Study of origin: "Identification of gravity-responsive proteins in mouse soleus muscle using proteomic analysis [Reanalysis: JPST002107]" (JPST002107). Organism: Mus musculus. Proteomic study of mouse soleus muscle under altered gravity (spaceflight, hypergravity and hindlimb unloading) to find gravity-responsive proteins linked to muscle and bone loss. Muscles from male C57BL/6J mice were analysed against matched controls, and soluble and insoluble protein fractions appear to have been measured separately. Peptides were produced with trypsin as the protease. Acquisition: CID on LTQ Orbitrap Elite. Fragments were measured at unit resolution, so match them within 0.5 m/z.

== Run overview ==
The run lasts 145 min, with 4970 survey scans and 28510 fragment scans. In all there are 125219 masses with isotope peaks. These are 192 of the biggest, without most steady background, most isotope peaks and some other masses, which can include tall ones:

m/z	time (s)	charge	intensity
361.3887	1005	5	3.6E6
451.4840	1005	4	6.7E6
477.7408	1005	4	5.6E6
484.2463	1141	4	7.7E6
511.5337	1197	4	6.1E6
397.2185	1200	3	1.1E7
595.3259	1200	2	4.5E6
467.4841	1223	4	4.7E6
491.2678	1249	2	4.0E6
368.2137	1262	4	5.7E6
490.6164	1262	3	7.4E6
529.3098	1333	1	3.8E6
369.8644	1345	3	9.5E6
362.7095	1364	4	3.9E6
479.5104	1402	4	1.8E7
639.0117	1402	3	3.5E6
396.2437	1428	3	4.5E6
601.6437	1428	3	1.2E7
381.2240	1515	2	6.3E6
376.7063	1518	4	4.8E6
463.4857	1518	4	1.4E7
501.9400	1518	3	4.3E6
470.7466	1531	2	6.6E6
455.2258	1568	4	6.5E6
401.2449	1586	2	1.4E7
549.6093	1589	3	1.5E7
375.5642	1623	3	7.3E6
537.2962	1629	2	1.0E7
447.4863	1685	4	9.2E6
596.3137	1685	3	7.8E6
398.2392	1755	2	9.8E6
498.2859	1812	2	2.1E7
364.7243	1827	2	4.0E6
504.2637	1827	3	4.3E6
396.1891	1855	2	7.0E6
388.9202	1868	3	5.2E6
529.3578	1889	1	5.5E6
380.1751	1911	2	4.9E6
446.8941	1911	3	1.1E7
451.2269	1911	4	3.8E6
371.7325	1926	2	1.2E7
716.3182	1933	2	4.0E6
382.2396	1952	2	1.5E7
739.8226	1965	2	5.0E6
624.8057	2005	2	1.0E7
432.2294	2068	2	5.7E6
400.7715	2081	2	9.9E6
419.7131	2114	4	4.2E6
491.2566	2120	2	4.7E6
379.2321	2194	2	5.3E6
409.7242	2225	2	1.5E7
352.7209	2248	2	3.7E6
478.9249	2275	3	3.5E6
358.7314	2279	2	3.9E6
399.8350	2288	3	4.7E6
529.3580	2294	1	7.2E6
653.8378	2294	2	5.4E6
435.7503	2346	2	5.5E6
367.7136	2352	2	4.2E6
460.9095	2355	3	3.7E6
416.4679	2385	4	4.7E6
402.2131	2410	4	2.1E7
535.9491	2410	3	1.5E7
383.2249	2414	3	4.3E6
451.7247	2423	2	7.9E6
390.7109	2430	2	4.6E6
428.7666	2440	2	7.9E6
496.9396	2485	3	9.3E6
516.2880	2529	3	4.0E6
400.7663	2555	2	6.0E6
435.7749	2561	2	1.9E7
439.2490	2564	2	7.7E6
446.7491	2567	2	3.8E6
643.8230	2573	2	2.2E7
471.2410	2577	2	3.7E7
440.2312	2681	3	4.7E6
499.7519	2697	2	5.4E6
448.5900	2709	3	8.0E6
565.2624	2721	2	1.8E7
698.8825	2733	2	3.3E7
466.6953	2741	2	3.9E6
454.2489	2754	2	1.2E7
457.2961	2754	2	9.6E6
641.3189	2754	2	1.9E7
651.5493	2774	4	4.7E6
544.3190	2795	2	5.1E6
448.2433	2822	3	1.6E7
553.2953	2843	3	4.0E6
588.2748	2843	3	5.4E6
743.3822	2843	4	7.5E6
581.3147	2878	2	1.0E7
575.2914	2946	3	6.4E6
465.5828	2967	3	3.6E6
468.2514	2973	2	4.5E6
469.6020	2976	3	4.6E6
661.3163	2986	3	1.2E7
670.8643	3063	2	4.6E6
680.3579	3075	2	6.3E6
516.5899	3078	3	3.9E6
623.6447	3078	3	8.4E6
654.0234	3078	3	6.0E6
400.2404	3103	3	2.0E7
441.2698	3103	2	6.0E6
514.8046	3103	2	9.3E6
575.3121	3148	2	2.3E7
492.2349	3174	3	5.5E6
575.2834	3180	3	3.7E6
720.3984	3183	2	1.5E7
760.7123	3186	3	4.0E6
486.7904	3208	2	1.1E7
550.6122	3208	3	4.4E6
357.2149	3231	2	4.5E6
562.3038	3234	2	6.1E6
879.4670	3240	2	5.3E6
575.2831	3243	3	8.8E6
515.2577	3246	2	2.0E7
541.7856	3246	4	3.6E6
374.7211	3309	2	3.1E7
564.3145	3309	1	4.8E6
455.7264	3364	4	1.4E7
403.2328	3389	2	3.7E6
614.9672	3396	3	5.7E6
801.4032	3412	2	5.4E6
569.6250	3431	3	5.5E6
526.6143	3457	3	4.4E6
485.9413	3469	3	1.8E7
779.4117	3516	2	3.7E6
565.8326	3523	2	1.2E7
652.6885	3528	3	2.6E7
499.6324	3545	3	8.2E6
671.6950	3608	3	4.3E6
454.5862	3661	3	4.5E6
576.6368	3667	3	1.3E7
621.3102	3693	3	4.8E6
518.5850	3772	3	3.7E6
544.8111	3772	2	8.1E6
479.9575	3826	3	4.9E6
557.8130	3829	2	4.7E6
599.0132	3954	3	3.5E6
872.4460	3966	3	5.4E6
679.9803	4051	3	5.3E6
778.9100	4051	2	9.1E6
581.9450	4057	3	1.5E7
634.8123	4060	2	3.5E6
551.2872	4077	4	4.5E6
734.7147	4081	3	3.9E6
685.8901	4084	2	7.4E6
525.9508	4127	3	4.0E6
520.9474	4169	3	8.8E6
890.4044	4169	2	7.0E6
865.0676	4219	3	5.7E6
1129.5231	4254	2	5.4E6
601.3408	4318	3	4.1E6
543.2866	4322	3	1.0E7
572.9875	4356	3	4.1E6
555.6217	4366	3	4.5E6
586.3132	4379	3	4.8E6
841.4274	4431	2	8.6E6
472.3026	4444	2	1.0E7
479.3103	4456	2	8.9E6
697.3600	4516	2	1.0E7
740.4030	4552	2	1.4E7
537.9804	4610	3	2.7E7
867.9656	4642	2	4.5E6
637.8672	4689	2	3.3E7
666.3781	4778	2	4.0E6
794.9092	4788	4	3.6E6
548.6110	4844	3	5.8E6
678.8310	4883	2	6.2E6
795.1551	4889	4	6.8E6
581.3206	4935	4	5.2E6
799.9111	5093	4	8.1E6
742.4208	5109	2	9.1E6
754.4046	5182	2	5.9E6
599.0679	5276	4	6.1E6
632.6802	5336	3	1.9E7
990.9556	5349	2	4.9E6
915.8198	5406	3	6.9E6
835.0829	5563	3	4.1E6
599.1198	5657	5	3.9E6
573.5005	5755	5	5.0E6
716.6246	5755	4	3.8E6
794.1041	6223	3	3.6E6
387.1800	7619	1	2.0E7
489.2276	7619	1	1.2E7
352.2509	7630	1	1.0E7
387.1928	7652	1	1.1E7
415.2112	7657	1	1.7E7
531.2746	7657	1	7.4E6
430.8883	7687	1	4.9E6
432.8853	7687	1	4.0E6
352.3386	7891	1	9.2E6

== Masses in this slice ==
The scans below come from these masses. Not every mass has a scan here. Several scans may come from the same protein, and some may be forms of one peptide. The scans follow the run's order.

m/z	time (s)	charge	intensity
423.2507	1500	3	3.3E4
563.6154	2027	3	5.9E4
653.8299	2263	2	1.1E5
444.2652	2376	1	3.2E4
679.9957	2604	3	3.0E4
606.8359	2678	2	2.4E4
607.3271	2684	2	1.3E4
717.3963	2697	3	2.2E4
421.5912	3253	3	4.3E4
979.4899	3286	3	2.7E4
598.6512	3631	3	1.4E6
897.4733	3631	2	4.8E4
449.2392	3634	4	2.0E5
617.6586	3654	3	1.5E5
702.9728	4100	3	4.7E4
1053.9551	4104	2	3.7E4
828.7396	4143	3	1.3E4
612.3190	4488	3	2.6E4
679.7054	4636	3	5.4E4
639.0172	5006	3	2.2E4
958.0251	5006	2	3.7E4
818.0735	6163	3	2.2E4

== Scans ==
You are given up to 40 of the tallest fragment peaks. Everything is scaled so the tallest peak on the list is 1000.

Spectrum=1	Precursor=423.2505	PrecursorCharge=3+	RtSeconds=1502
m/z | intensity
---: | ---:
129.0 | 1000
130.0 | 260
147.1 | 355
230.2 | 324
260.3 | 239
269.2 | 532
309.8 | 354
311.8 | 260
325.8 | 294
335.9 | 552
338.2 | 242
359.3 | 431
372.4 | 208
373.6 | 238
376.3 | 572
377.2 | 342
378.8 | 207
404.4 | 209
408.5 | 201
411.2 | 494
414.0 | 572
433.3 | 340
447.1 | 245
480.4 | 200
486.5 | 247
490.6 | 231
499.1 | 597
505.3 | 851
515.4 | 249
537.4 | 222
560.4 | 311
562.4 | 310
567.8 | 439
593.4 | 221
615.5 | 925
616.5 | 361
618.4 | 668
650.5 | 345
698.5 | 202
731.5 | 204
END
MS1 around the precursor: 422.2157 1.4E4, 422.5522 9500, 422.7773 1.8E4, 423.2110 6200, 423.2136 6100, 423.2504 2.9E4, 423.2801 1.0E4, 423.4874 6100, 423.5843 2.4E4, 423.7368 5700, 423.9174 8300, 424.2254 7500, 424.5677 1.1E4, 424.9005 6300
Suggested sequence: (cam)-KHTLIIEGATK (0.25) or K(cam)HTLIIEGATK (0.25) or KH(cam)TLIIEGATK (0.25)
The fragments leave the site open.
Identified fragments for the leading candidate: 147.1 (y1), 269.2 (b4(2+)), 309.8 (y6(2+)), 325.8 (b5(2+)), 376.3 (y4), 447.1 (b7(2+)), 505.3 (y5), 537.4 (b4), 618.4 (y6), 650.5 (b5), 731.5 (y7)

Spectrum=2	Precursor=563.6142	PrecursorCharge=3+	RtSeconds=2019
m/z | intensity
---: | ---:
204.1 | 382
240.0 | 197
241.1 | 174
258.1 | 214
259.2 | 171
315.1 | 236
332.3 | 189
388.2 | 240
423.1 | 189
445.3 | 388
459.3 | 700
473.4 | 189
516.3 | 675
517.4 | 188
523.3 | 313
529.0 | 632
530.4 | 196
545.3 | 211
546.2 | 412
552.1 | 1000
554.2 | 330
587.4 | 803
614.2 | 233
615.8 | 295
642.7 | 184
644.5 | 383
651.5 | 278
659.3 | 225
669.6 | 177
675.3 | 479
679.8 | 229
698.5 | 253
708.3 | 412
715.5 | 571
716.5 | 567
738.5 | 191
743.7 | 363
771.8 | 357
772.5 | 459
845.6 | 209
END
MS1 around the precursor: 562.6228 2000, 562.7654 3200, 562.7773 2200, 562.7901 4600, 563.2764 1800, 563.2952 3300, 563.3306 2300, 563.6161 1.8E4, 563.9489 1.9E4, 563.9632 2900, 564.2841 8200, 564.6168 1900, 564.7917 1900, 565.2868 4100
Suggested sequence: unknown

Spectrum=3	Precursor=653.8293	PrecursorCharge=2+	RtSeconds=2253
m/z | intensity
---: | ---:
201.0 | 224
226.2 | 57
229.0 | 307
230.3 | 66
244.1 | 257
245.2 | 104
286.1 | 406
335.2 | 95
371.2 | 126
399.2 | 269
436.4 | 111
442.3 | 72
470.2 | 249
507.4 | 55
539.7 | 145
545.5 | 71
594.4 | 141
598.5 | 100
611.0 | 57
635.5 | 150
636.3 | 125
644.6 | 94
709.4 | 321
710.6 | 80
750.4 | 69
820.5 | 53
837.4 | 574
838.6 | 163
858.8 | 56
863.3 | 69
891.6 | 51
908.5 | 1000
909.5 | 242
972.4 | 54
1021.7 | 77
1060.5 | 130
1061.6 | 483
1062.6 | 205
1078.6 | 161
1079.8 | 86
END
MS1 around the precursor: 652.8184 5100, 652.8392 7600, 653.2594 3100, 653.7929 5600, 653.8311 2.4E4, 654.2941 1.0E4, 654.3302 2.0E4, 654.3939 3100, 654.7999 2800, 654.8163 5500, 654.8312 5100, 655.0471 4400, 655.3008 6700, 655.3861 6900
Suggested sequence: DLGLAQDSATSTK (0.99)
Identified fragments: 201.0 (a2), 229.0 (b2), 230.3 (y2-H2O), 286.1 (b3), 335.2 (y3), 371.2 (a4), 399.2 (b4), 436.4 (y4), 442.3 (a5), 470.2 (b5), 507.4 (y5), 539.7 (y11(2+)), 594.4 (y6), 598.5 (b6), 709.4 (y7), 820.5 (y8-NH3), 837.4 (y8), 838.6 (y8+i), 891.6 (y9-NH3), 908.5 (y9), 909.5 (y9+i), 972.4 (b10), 1021.7 (y10), 1060.5 (y11-H2O), 1061.6 (y11-NH3), 1062.6 (y11-NH3+i), 1078.6 (y11), 1079.8 (y11+i)

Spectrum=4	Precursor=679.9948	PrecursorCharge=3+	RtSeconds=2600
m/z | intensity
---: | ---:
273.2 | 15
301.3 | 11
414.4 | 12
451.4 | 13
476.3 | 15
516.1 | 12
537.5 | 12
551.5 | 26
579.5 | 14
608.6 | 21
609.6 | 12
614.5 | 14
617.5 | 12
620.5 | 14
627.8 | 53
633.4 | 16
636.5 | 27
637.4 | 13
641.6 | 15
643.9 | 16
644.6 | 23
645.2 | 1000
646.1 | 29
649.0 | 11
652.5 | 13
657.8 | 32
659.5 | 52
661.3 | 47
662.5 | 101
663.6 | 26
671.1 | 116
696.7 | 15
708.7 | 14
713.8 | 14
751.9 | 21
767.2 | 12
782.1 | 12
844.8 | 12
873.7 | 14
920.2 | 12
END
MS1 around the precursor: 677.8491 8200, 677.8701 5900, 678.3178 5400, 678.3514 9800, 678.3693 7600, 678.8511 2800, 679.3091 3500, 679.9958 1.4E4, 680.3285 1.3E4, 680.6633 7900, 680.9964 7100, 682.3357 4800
Suggested sequence: none found

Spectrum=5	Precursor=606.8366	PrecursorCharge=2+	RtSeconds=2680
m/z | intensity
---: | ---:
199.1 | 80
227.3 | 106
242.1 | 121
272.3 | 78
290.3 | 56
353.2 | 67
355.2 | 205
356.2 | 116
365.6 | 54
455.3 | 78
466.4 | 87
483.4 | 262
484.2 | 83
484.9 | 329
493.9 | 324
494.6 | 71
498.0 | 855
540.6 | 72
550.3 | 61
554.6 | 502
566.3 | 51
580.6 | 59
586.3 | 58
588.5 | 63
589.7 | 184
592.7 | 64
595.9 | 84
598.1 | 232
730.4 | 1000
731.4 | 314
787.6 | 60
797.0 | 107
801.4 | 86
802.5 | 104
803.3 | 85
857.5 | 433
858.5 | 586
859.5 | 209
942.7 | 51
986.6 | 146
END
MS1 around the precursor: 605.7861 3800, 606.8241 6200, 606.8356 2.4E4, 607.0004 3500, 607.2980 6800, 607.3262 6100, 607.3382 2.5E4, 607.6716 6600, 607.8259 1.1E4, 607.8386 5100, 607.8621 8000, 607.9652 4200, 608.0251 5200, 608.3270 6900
Suggested sequence: ILQGAPETLDR (0.99)
Identified fragments: 199.1 (a2), 227.3 (b2), 272.3 (y2-H2O), 290.3 (y2), 355.2 (b3), 455.3 (a5), 466.4 (b5-NH3), 483.4 (b5), 484.2 (b5+i), 484.9 (y9-H2O(2+)), 493.9 (y9(2+)), 550.3 (y10(2+)), 598.1 (p-H2O(2+)), 730.4 (y6), 731.4 (y6+i), 801.4 (y7), 858.5 (y8), 859.5 (y8+i), 986.6 (y9)

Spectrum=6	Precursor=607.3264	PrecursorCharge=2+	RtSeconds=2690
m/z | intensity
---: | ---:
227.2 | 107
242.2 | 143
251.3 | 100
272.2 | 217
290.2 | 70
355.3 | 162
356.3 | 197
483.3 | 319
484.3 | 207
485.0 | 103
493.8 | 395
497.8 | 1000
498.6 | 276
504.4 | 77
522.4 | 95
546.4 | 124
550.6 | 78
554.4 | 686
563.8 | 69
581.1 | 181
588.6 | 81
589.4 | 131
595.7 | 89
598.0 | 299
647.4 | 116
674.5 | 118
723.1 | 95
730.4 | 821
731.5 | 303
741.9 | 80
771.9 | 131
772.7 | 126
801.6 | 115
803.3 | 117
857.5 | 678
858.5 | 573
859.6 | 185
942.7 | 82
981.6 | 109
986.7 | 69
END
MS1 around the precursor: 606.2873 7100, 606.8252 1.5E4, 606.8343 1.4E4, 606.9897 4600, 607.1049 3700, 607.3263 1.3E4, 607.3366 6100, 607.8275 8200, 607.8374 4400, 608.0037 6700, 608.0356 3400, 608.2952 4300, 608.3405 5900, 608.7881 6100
Compared with scan 5, this peptide measures about 0.98 Da heavier. Shared peaks include scan 5's b2, y2, y6, y7 and y8.
Suggested sequence: ILQ(deam)GAPETLDR (0.65) or ILQGAPETLDR with an M+1 precursor (0.25)
The extra dalton could be deamidation or an isotope peak.
Identified fragments for the leading candidate: 227.2 (b2), 272.2 (y2-H2O), 290.2 (y2), 356.3 (b3), 504.4 (y4), 730.4 (y6), 731.5 (y6+i), 801.6 (y7), 858.5 (y8), 859.6 (y8+i)

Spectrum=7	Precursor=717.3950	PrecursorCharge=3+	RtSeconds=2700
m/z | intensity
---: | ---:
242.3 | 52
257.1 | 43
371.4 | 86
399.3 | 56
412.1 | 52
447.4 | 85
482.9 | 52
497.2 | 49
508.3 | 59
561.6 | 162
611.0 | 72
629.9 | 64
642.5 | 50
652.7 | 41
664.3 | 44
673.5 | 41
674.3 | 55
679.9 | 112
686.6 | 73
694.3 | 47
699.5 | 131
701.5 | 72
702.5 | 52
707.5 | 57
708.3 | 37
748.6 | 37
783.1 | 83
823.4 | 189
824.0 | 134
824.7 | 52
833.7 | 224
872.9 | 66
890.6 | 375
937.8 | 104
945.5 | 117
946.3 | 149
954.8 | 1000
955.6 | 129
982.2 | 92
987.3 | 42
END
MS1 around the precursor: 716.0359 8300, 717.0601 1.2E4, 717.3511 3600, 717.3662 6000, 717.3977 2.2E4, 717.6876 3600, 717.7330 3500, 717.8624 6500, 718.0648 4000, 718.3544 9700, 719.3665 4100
Suggested sequence: EGPSLAELLAN(deam)VASSILSHIK (0.60)
Identified fragments: 242.3 (y2-H2O), 371.4 (b4), 833.7 (b17(2+) or y16(2+)), 890.6 (y17(2+)), 946.3 (b19(2+))

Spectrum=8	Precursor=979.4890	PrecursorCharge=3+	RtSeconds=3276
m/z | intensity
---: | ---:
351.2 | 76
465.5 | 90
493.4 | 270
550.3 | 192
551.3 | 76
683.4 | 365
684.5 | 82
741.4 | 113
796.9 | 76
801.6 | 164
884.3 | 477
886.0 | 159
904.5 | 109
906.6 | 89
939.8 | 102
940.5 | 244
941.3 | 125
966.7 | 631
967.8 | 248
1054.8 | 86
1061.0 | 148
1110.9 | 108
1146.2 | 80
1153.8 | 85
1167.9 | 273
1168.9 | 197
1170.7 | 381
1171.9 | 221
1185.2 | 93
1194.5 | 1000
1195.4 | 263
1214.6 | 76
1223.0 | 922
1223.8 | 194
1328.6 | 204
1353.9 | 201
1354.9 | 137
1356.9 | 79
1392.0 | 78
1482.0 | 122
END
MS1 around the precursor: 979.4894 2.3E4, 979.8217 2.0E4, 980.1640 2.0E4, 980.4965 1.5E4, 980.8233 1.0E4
Suggested sequence: not identified

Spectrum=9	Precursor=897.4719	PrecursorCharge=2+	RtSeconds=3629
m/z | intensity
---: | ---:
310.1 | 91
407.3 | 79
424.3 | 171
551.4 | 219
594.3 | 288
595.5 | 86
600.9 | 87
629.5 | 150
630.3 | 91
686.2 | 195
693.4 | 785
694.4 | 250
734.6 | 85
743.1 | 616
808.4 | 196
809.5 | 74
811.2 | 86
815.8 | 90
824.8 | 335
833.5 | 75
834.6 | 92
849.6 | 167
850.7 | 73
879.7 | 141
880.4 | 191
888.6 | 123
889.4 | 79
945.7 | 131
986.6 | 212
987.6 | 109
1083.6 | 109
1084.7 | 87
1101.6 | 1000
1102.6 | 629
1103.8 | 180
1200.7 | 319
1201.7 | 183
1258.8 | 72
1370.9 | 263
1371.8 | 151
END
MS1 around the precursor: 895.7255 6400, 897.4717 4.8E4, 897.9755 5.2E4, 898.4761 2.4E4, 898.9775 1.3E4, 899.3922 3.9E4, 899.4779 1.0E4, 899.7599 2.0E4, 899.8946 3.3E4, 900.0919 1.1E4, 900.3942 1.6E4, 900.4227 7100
Suggested sequence: RPAIFTYHDVGLNYK (0.99)
Identified fragments: 310.1 (y2), 407.3 (y3-NH3), 424.3 (y3), 551.4 (b9(2+)), 594.3 (y5), 595.5 (y5+i), 600.9 (b10(2+)), 629.5 (b11(2+)), 686.2 (b12(2+) or b6), 693.4 (y6), 694.4 (y6+i), 743.1 (b13(2+)), 808.4 (y7), 809.5 (y7+i), 824.8 (b14(2+)), 849.6 (b7), 850.7 (b7+i), 888.6 (p-H2O(2+)), 945.7 (y8), 986.6 (b8), 987.6 (b8+i), 1083.6 (b9-H2O), 1084.7 (b9-H2O+i), 1101.6 (b9), 1102.6 (b9+i), 1200.7 (b10), 1201.7 (b10+i), 1370.9 (b12), 1371.8 (b12+i)

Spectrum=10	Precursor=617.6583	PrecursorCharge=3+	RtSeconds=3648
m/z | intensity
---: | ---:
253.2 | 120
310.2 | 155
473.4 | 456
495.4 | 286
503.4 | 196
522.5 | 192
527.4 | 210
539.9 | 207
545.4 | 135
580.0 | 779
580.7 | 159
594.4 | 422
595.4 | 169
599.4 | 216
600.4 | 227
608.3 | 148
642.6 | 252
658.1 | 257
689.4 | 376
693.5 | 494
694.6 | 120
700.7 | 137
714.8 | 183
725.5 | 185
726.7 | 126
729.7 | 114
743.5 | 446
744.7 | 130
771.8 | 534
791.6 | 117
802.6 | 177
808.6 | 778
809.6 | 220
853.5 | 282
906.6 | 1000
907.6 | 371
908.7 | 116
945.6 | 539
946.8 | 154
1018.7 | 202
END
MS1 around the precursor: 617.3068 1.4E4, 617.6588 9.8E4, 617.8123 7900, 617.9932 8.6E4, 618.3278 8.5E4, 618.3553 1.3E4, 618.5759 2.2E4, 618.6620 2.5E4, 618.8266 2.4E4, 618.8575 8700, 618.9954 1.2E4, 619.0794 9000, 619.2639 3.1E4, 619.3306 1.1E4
Against scan 9, this peptide measures about 57.02 Da heavier. Recurring here: scan 9's y2, y5, y6, y7 and y8. Shifted by that mass, divided by the ion's charge: scan 9's b7 to 906.6, b9(2+) to 580.0, b11(2+) to 658.1, b13(2+) to 771.8.
Suggested sequence: (cam)-RPAIFTYHDVGLNYK (0.65)
Identified fragments: 310.2 (y2), 473.4 (y8(2+)), 495.4 (b4), 522.5 (b8(2+)), 580.0 (b9(2+)), 594.4 (y5), 595.4 (y5+i), 658.1 (b11(2+)), 693.5 (y6), 694.6 (y6+i), 714.8 (b12(2+)), 725.5 (b6-H2O), 743.5 (b6), 771.8 (b13(2+)), 808.6 (y7), 809.6 (y7+i), 906.6 (b7), 907.6 (b7+i), 945.6 (y8), 946.8 (y8+i)

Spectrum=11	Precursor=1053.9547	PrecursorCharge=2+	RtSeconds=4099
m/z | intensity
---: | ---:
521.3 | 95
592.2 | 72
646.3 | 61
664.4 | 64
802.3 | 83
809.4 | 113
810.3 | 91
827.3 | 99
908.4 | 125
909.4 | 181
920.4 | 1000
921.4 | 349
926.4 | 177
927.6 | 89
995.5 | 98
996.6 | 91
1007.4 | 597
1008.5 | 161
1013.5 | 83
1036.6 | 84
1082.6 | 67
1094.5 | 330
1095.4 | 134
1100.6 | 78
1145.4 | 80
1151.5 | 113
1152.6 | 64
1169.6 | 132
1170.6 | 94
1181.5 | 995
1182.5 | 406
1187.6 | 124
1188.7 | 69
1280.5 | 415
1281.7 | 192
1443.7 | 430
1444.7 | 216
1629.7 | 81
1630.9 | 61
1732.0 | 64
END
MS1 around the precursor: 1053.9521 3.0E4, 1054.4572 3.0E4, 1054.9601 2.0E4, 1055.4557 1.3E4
Suggested sequence: YNVTWYVSSSPC(cam)AAC(cam)ADR (0.99)
Identified fragments: 521.3 (y4), 592.2 (y5), 664.4 (b5), 809.4 (b6-H2O), 827.3 (b6), 908.4 (b7-H2O), 909.4 (b7-NH3), 920.4 (y8), 921.4 (y8+i), 926.4 (b7), 995.5 (b8-H2O), 1007.4 (y9), 1008.5 (y9+i), 1013.5 (b8), 1082.6 (b9-H2O), 1094.5 (y10), 1095.4 (y10+i), 1100.6 (b9), 1169.6 (b10-H2O), 1181.5 (y11), 1182.5 (y11+i), 1187.6 (b10), 1188.7 (b10+i), 1280.5 (y12), 1281.7 (y12+i), 1443.7 (y13), 1444.7 (b12), 1629.7 (y14), 1630.9 (y14+i)

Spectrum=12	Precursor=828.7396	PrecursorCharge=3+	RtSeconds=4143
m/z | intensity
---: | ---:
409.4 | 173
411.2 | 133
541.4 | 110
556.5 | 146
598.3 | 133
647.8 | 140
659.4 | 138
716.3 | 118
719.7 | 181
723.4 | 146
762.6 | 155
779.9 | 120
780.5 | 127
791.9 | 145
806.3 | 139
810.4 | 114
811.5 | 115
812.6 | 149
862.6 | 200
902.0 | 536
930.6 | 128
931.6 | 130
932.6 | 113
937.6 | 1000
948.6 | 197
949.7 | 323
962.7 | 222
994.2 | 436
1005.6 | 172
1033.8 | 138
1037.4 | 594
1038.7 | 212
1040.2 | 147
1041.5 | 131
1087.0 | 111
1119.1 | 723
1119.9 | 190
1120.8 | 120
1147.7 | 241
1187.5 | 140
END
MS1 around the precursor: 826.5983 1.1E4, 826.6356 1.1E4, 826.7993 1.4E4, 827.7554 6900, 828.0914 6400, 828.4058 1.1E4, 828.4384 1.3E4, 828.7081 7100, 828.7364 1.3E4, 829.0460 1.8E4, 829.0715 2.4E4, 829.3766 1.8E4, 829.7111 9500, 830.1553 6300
Suggested sequence: SC(cam)YSLADQLELN(deam)PDFSRPSKR (0.30) or SC(cam)YSLADQ(deam)LELNPDFSRPSKR (0.10)
The fragments leave the site open.
Identified fragments for the leading candidate: 411.2 (b3), 659.4 (y11(2+)), 780.5 (y13(2+)), 902.0 (y15(2+)), 937.6 (y16(2+)), 994.2 (y17(2+)), 1037.4 (y18(2+)), 1119.1 (y19(2+))

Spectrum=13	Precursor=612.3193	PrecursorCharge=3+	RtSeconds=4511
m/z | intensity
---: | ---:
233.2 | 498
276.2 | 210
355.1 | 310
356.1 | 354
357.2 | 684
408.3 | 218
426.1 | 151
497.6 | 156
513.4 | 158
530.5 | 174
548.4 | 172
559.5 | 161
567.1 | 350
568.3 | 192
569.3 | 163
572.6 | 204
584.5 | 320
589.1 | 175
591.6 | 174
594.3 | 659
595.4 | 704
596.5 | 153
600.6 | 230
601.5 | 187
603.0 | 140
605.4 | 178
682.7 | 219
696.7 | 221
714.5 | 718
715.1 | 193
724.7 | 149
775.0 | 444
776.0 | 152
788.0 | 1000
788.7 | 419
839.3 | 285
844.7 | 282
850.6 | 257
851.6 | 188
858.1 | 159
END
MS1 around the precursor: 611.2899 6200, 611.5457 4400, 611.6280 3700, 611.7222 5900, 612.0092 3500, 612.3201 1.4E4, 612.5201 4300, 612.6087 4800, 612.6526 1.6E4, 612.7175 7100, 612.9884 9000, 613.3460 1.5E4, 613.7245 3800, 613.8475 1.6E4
Suggested sequence: LFM(ox)WEEPEVQAALKK (0.90)
Identified fragments: 233.2 (a2), 408.3 (b3), 513.4 (y5-NH3), 530.5 (y5), 594.3 (b4), 714.5 (y12(2+)), 724.7 (b12(2+)), 788.0 (y13(2+))

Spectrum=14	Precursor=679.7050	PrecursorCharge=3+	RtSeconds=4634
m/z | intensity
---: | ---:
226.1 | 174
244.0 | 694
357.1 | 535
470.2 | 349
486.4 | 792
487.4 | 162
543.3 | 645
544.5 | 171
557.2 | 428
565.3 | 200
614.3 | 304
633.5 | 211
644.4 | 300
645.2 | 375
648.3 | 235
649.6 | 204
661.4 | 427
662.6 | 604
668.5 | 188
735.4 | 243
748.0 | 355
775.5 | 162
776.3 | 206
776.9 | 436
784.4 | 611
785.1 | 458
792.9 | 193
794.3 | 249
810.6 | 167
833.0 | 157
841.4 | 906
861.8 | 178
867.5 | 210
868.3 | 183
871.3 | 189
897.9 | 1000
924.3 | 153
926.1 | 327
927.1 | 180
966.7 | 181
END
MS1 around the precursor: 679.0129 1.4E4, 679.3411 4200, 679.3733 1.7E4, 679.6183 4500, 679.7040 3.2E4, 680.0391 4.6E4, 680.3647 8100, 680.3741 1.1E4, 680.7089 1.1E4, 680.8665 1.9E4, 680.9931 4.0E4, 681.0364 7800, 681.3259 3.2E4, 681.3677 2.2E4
Suggested sequence: DQLIVNLLKEEQAPQNK(cam) (0.15) or DQLIVNLLK(cam)EEQAPQNK (0.10) or DQLIVNLLKEE(cam)QAPQNK (0.05)
The fragments leave the site open.
Identified fragments for the leading candidate: 226.1 (b2-H2O), 244.0 (b2), 357.1 (b3), 470.2 (b4), 543.3 (y4), 544.5 (y4+i), 565.3 (y9(2+)), 614.3 (y5), 648.3 (b11(2+)), 748.0 (b13(2+)), 775.5 (y13-H2O(2+)), 784.4 (y13(2+)), 841.4 (y14(2+)), 871.3 (y7), 897.9 (y15(2+))

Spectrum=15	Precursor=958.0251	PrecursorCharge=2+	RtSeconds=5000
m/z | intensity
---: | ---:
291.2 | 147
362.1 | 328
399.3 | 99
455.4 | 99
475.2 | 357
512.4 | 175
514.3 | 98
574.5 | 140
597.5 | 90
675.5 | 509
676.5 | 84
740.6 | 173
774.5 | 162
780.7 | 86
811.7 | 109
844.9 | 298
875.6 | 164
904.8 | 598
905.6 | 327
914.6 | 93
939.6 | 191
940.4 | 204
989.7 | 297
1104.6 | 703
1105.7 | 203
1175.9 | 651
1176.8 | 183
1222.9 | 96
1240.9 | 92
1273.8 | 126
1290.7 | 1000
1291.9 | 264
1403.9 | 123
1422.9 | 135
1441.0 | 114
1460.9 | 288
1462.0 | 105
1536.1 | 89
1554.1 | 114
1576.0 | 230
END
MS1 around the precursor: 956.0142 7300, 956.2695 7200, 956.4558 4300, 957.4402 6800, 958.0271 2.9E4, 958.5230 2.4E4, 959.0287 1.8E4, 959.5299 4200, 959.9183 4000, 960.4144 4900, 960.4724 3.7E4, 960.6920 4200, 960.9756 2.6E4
Suggested sequence: IILDGLDADNTVTVIAGSK (0.99)
Identified fragments: 291.2 (y3), 362.1 (y4), 455.4 (b4), 475.2 (y5), 512.4 (b5), 574.5 (y6), 597.5 (a6), 675.5 (y7), 676.5 (y7+i), 740.6 (b7), 774.5 (y8), 811.7 (b8), 844.9 (y17(2+)), 875.6 (y9), 989.7 (y10), 1104.6 (y11), 1105.7 (y11+i), 1175.9 (y12), 1176.8 (y12+i), 1222.9 (b12-H2O), 1240.9 (b12), 1273.8 (y13-NH3), 1290.7 (y13), 1291.9 (y13+i), 1403.9 (y14), 1422.9 (b14-H2O), 1441.0 (b14), 1460.9 (y15), 1462.0 (y15+i), 1536.1 (b15-H2O), 1554.1 (b15), 1576.0 (y16)

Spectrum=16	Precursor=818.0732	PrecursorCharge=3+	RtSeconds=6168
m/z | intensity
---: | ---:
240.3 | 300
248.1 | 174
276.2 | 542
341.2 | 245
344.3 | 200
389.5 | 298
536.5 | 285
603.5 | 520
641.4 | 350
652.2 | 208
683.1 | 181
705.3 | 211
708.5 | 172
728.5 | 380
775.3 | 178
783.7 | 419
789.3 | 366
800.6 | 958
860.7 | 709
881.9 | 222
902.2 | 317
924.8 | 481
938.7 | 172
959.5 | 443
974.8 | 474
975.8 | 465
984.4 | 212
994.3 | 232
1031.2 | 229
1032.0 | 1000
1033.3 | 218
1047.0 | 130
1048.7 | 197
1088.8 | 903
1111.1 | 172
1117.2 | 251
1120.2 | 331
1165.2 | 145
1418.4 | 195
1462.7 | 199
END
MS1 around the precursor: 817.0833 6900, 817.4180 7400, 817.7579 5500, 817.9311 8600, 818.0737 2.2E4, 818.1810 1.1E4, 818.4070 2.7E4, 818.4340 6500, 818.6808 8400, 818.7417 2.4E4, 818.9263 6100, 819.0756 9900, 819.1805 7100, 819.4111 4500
Suggested sequence: no peptide assigned

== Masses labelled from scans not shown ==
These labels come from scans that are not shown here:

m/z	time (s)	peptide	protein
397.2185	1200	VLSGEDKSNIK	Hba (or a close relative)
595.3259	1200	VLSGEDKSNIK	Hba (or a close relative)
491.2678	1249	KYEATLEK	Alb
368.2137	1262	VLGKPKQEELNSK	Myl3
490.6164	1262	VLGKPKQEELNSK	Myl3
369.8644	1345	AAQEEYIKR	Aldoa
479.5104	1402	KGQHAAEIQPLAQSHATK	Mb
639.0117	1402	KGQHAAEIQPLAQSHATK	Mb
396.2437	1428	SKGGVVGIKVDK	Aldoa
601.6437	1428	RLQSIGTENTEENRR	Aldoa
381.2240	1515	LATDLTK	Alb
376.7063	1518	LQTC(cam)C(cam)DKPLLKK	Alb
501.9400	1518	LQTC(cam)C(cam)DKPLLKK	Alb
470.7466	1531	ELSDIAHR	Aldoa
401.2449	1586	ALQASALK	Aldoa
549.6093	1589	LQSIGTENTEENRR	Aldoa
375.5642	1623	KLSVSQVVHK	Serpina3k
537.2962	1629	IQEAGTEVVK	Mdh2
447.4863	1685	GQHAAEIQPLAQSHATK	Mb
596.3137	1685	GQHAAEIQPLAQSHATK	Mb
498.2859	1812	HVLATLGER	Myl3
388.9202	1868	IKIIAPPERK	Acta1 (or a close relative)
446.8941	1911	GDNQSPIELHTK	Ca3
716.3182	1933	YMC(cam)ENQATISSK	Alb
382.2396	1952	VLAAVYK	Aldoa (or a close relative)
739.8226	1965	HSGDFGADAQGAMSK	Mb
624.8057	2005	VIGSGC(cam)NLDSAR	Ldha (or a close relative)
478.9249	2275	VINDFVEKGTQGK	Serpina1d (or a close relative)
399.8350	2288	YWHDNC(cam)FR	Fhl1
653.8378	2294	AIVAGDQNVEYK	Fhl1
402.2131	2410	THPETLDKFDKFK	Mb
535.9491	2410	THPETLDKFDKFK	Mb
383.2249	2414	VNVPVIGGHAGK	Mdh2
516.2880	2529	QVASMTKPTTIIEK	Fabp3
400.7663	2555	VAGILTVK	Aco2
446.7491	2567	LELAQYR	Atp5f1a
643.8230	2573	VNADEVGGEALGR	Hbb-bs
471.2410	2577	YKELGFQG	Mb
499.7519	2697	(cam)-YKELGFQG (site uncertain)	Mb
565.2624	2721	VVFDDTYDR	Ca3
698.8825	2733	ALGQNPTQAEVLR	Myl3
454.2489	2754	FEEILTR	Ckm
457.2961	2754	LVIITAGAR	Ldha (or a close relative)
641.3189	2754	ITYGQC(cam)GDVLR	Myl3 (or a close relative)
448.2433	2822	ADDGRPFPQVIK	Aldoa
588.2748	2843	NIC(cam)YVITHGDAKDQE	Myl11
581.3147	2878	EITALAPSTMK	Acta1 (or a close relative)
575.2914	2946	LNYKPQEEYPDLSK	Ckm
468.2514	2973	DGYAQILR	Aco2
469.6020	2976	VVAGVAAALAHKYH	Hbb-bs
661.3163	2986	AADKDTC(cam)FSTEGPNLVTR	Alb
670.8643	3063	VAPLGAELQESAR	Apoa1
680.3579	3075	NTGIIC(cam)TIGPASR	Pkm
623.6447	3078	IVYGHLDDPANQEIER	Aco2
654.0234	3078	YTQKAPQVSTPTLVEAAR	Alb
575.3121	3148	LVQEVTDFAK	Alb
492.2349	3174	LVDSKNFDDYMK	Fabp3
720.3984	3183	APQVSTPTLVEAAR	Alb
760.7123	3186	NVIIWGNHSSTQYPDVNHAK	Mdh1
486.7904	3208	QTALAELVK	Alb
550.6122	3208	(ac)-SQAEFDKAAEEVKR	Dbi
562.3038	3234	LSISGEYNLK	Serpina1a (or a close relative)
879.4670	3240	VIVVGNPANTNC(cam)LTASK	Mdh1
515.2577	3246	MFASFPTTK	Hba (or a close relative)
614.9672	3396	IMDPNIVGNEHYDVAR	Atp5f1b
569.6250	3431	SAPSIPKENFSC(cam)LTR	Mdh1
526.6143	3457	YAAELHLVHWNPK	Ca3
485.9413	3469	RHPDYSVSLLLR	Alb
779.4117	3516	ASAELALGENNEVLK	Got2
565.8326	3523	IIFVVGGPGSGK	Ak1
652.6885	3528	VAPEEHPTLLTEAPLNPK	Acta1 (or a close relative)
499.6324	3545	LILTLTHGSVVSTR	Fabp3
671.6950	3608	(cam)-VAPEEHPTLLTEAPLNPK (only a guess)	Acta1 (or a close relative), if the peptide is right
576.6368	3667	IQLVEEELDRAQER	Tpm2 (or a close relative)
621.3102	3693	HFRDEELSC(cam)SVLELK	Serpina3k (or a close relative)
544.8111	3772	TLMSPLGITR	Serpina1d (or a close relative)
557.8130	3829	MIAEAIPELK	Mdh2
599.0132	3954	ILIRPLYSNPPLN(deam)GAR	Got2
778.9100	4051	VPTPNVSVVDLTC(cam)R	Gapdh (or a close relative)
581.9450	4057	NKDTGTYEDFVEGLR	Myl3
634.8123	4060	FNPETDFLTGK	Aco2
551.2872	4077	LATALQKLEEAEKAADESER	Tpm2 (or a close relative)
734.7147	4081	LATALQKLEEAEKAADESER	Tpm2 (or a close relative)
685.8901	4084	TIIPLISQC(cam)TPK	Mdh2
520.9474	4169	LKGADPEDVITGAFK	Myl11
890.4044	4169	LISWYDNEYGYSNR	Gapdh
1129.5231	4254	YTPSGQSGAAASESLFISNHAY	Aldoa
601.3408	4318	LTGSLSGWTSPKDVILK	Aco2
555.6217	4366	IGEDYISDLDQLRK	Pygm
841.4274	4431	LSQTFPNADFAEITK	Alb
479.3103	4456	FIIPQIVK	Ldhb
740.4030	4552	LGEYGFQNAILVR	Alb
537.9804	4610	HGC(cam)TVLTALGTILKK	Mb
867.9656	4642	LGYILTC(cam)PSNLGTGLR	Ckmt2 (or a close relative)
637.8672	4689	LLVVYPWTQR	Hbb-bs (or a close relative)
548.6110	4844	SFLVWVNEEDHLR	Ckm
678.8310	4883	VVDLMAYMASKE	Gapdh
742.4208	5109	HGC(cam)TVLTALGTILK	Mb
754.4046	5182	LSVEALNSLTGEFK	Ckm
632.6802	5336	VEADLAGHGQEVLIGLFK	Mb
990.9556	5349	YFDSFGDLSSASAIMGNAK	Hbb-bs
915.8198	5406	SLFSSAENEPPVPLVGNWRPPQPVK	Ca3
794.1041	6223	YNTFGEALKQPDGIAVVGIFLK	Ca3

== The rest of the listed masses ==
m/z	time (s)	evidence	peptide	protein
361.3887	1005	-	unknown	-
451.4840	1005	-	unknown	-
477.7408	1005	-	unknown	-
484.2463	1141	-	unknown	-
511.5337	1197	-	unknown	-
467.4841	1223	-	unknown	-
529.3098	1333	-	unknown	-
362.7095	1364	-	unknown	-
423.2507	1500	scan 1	(cam)-KHTLIIEGATK (only a guess)	Mybpc1, if the peptide is right
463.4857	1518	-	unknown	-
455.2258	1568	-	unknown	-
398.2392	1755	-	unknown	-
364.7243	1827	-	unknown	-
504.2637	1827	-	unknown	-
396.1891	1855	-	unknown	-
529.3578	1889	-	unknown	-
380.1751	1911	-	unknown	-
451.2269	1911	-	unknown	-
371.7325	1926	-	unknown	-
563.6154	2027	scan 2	unknown	-
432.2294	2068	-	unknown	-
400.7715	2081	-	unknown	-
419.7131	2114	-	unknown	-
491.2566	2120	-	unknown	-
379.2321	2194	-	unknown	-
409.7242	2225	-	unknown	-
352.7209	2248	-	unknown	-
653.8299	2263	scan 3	DLGLAQDSATSTK	Hibadh
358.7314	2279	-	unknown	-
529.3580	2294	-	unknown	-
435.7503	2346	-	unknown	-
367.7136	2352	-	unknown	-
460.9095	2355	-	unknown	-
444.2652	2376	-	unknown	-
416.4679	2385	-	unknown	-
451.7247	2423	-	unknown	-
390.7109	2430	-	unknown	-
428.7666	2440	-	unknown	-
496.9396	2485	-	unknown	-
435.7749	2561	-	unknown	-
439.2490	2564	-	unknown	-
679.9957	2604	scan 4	unknown	-
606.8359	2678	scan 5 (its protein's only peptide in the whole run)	ILQGAPETLDR	Prune1 (rests on one peptide)
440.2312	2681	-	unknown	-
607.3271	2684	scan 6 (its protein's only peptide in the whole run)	ILQ(deam)GAPETLDR (uncertain)	Prune1 (rests on one peptide)
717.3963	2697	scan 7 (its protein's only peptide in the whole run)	EGPSLAELLAN(deam)VASSILSHIK (uncertain)	Vps51, if the peptide is right (rests on one peptide)
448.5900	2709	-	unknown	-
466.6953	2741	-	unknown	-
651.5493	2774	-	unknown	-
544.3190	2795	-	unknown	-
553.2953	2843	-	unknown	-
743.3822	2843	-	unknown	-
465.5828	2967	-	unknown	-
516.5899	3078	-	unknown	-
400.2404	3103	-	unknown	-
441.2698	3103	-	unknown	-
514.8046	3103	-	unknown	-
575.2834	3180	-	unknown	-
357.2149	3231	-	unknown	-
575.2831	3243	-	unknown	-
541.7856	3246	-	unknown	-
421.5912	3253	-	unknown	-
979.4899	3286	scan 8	unknown	-
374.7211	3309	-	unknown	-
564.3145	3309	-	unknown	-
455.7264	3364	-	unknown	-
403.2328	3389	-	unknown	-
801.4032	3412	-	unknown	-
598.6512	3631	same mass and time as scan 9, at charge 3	RPAIFTYHDVGLNYK	Ndrg2
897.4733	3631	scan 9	RPAIFTYHDVGLNYK	Ndrg2
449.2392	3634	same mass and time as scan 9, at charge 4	RPAIFTYHDVGLNYK	Ndrg2
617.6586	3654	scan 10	(cam)-RPAIFTYHDVGLNYK (uncertain)	Ndrg2, if the peptide is right
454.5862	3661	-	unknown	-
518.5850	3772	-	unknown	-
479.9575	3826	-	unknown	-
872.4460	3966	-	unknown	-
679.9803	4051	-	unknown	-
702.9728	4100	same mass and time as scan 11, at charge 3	YNVTWYVSSSPC(cam)AAC(cam)ADR	Apobec2
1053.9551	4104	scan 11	YNVTWYVSSSPC(cam)AAC(cam)ADR	Apobec2
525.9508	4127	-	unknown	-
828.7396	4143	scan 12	SC(cam)YSLADQLELN(deam)PDFSRPSKR (only a guess)	Agl, if the peptide is right
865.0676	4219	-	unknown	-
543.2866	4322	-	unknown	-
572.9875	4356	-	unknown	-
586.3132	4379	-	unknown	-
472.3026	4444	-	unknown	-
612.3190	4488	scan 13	LFM(ox)WEEPEVQAALKK	Apobec2
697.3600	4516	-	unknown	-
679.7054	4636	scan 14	DQLIVNLLKEEQAPQNK(cam) (only a guess)	Ldha, if the peptide is right
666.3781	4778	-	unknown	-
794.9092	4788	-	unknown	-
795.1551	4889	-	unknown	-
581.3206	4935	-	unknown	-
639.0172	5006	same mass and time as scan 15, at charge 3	IILDGLDADNTVTVIAGSK	Mybpc1
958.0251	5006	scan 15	IILDGLDADNTVTVIAGSK	Mybpc1
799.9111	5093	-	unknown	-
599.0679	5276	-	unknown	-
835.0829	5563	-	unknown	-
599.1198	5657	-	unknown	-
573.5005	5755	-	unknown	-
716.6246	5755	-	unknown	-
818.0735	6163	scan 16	unknown	-
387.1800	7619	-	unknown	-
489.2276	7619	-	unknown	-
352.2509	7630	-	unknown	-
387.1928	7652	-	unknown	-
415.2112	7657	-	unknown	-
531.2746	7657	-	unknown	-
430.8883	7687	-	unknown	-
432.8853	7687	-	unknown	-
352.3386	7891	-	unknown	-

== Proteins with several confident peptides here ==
- Scans 11 and 13: 2 peptides of C->U-editing enzyme APOBEC-2 (Apobec2, Q9WV35). These scans cover residues 117-134 and 154-168 of its 224 residues.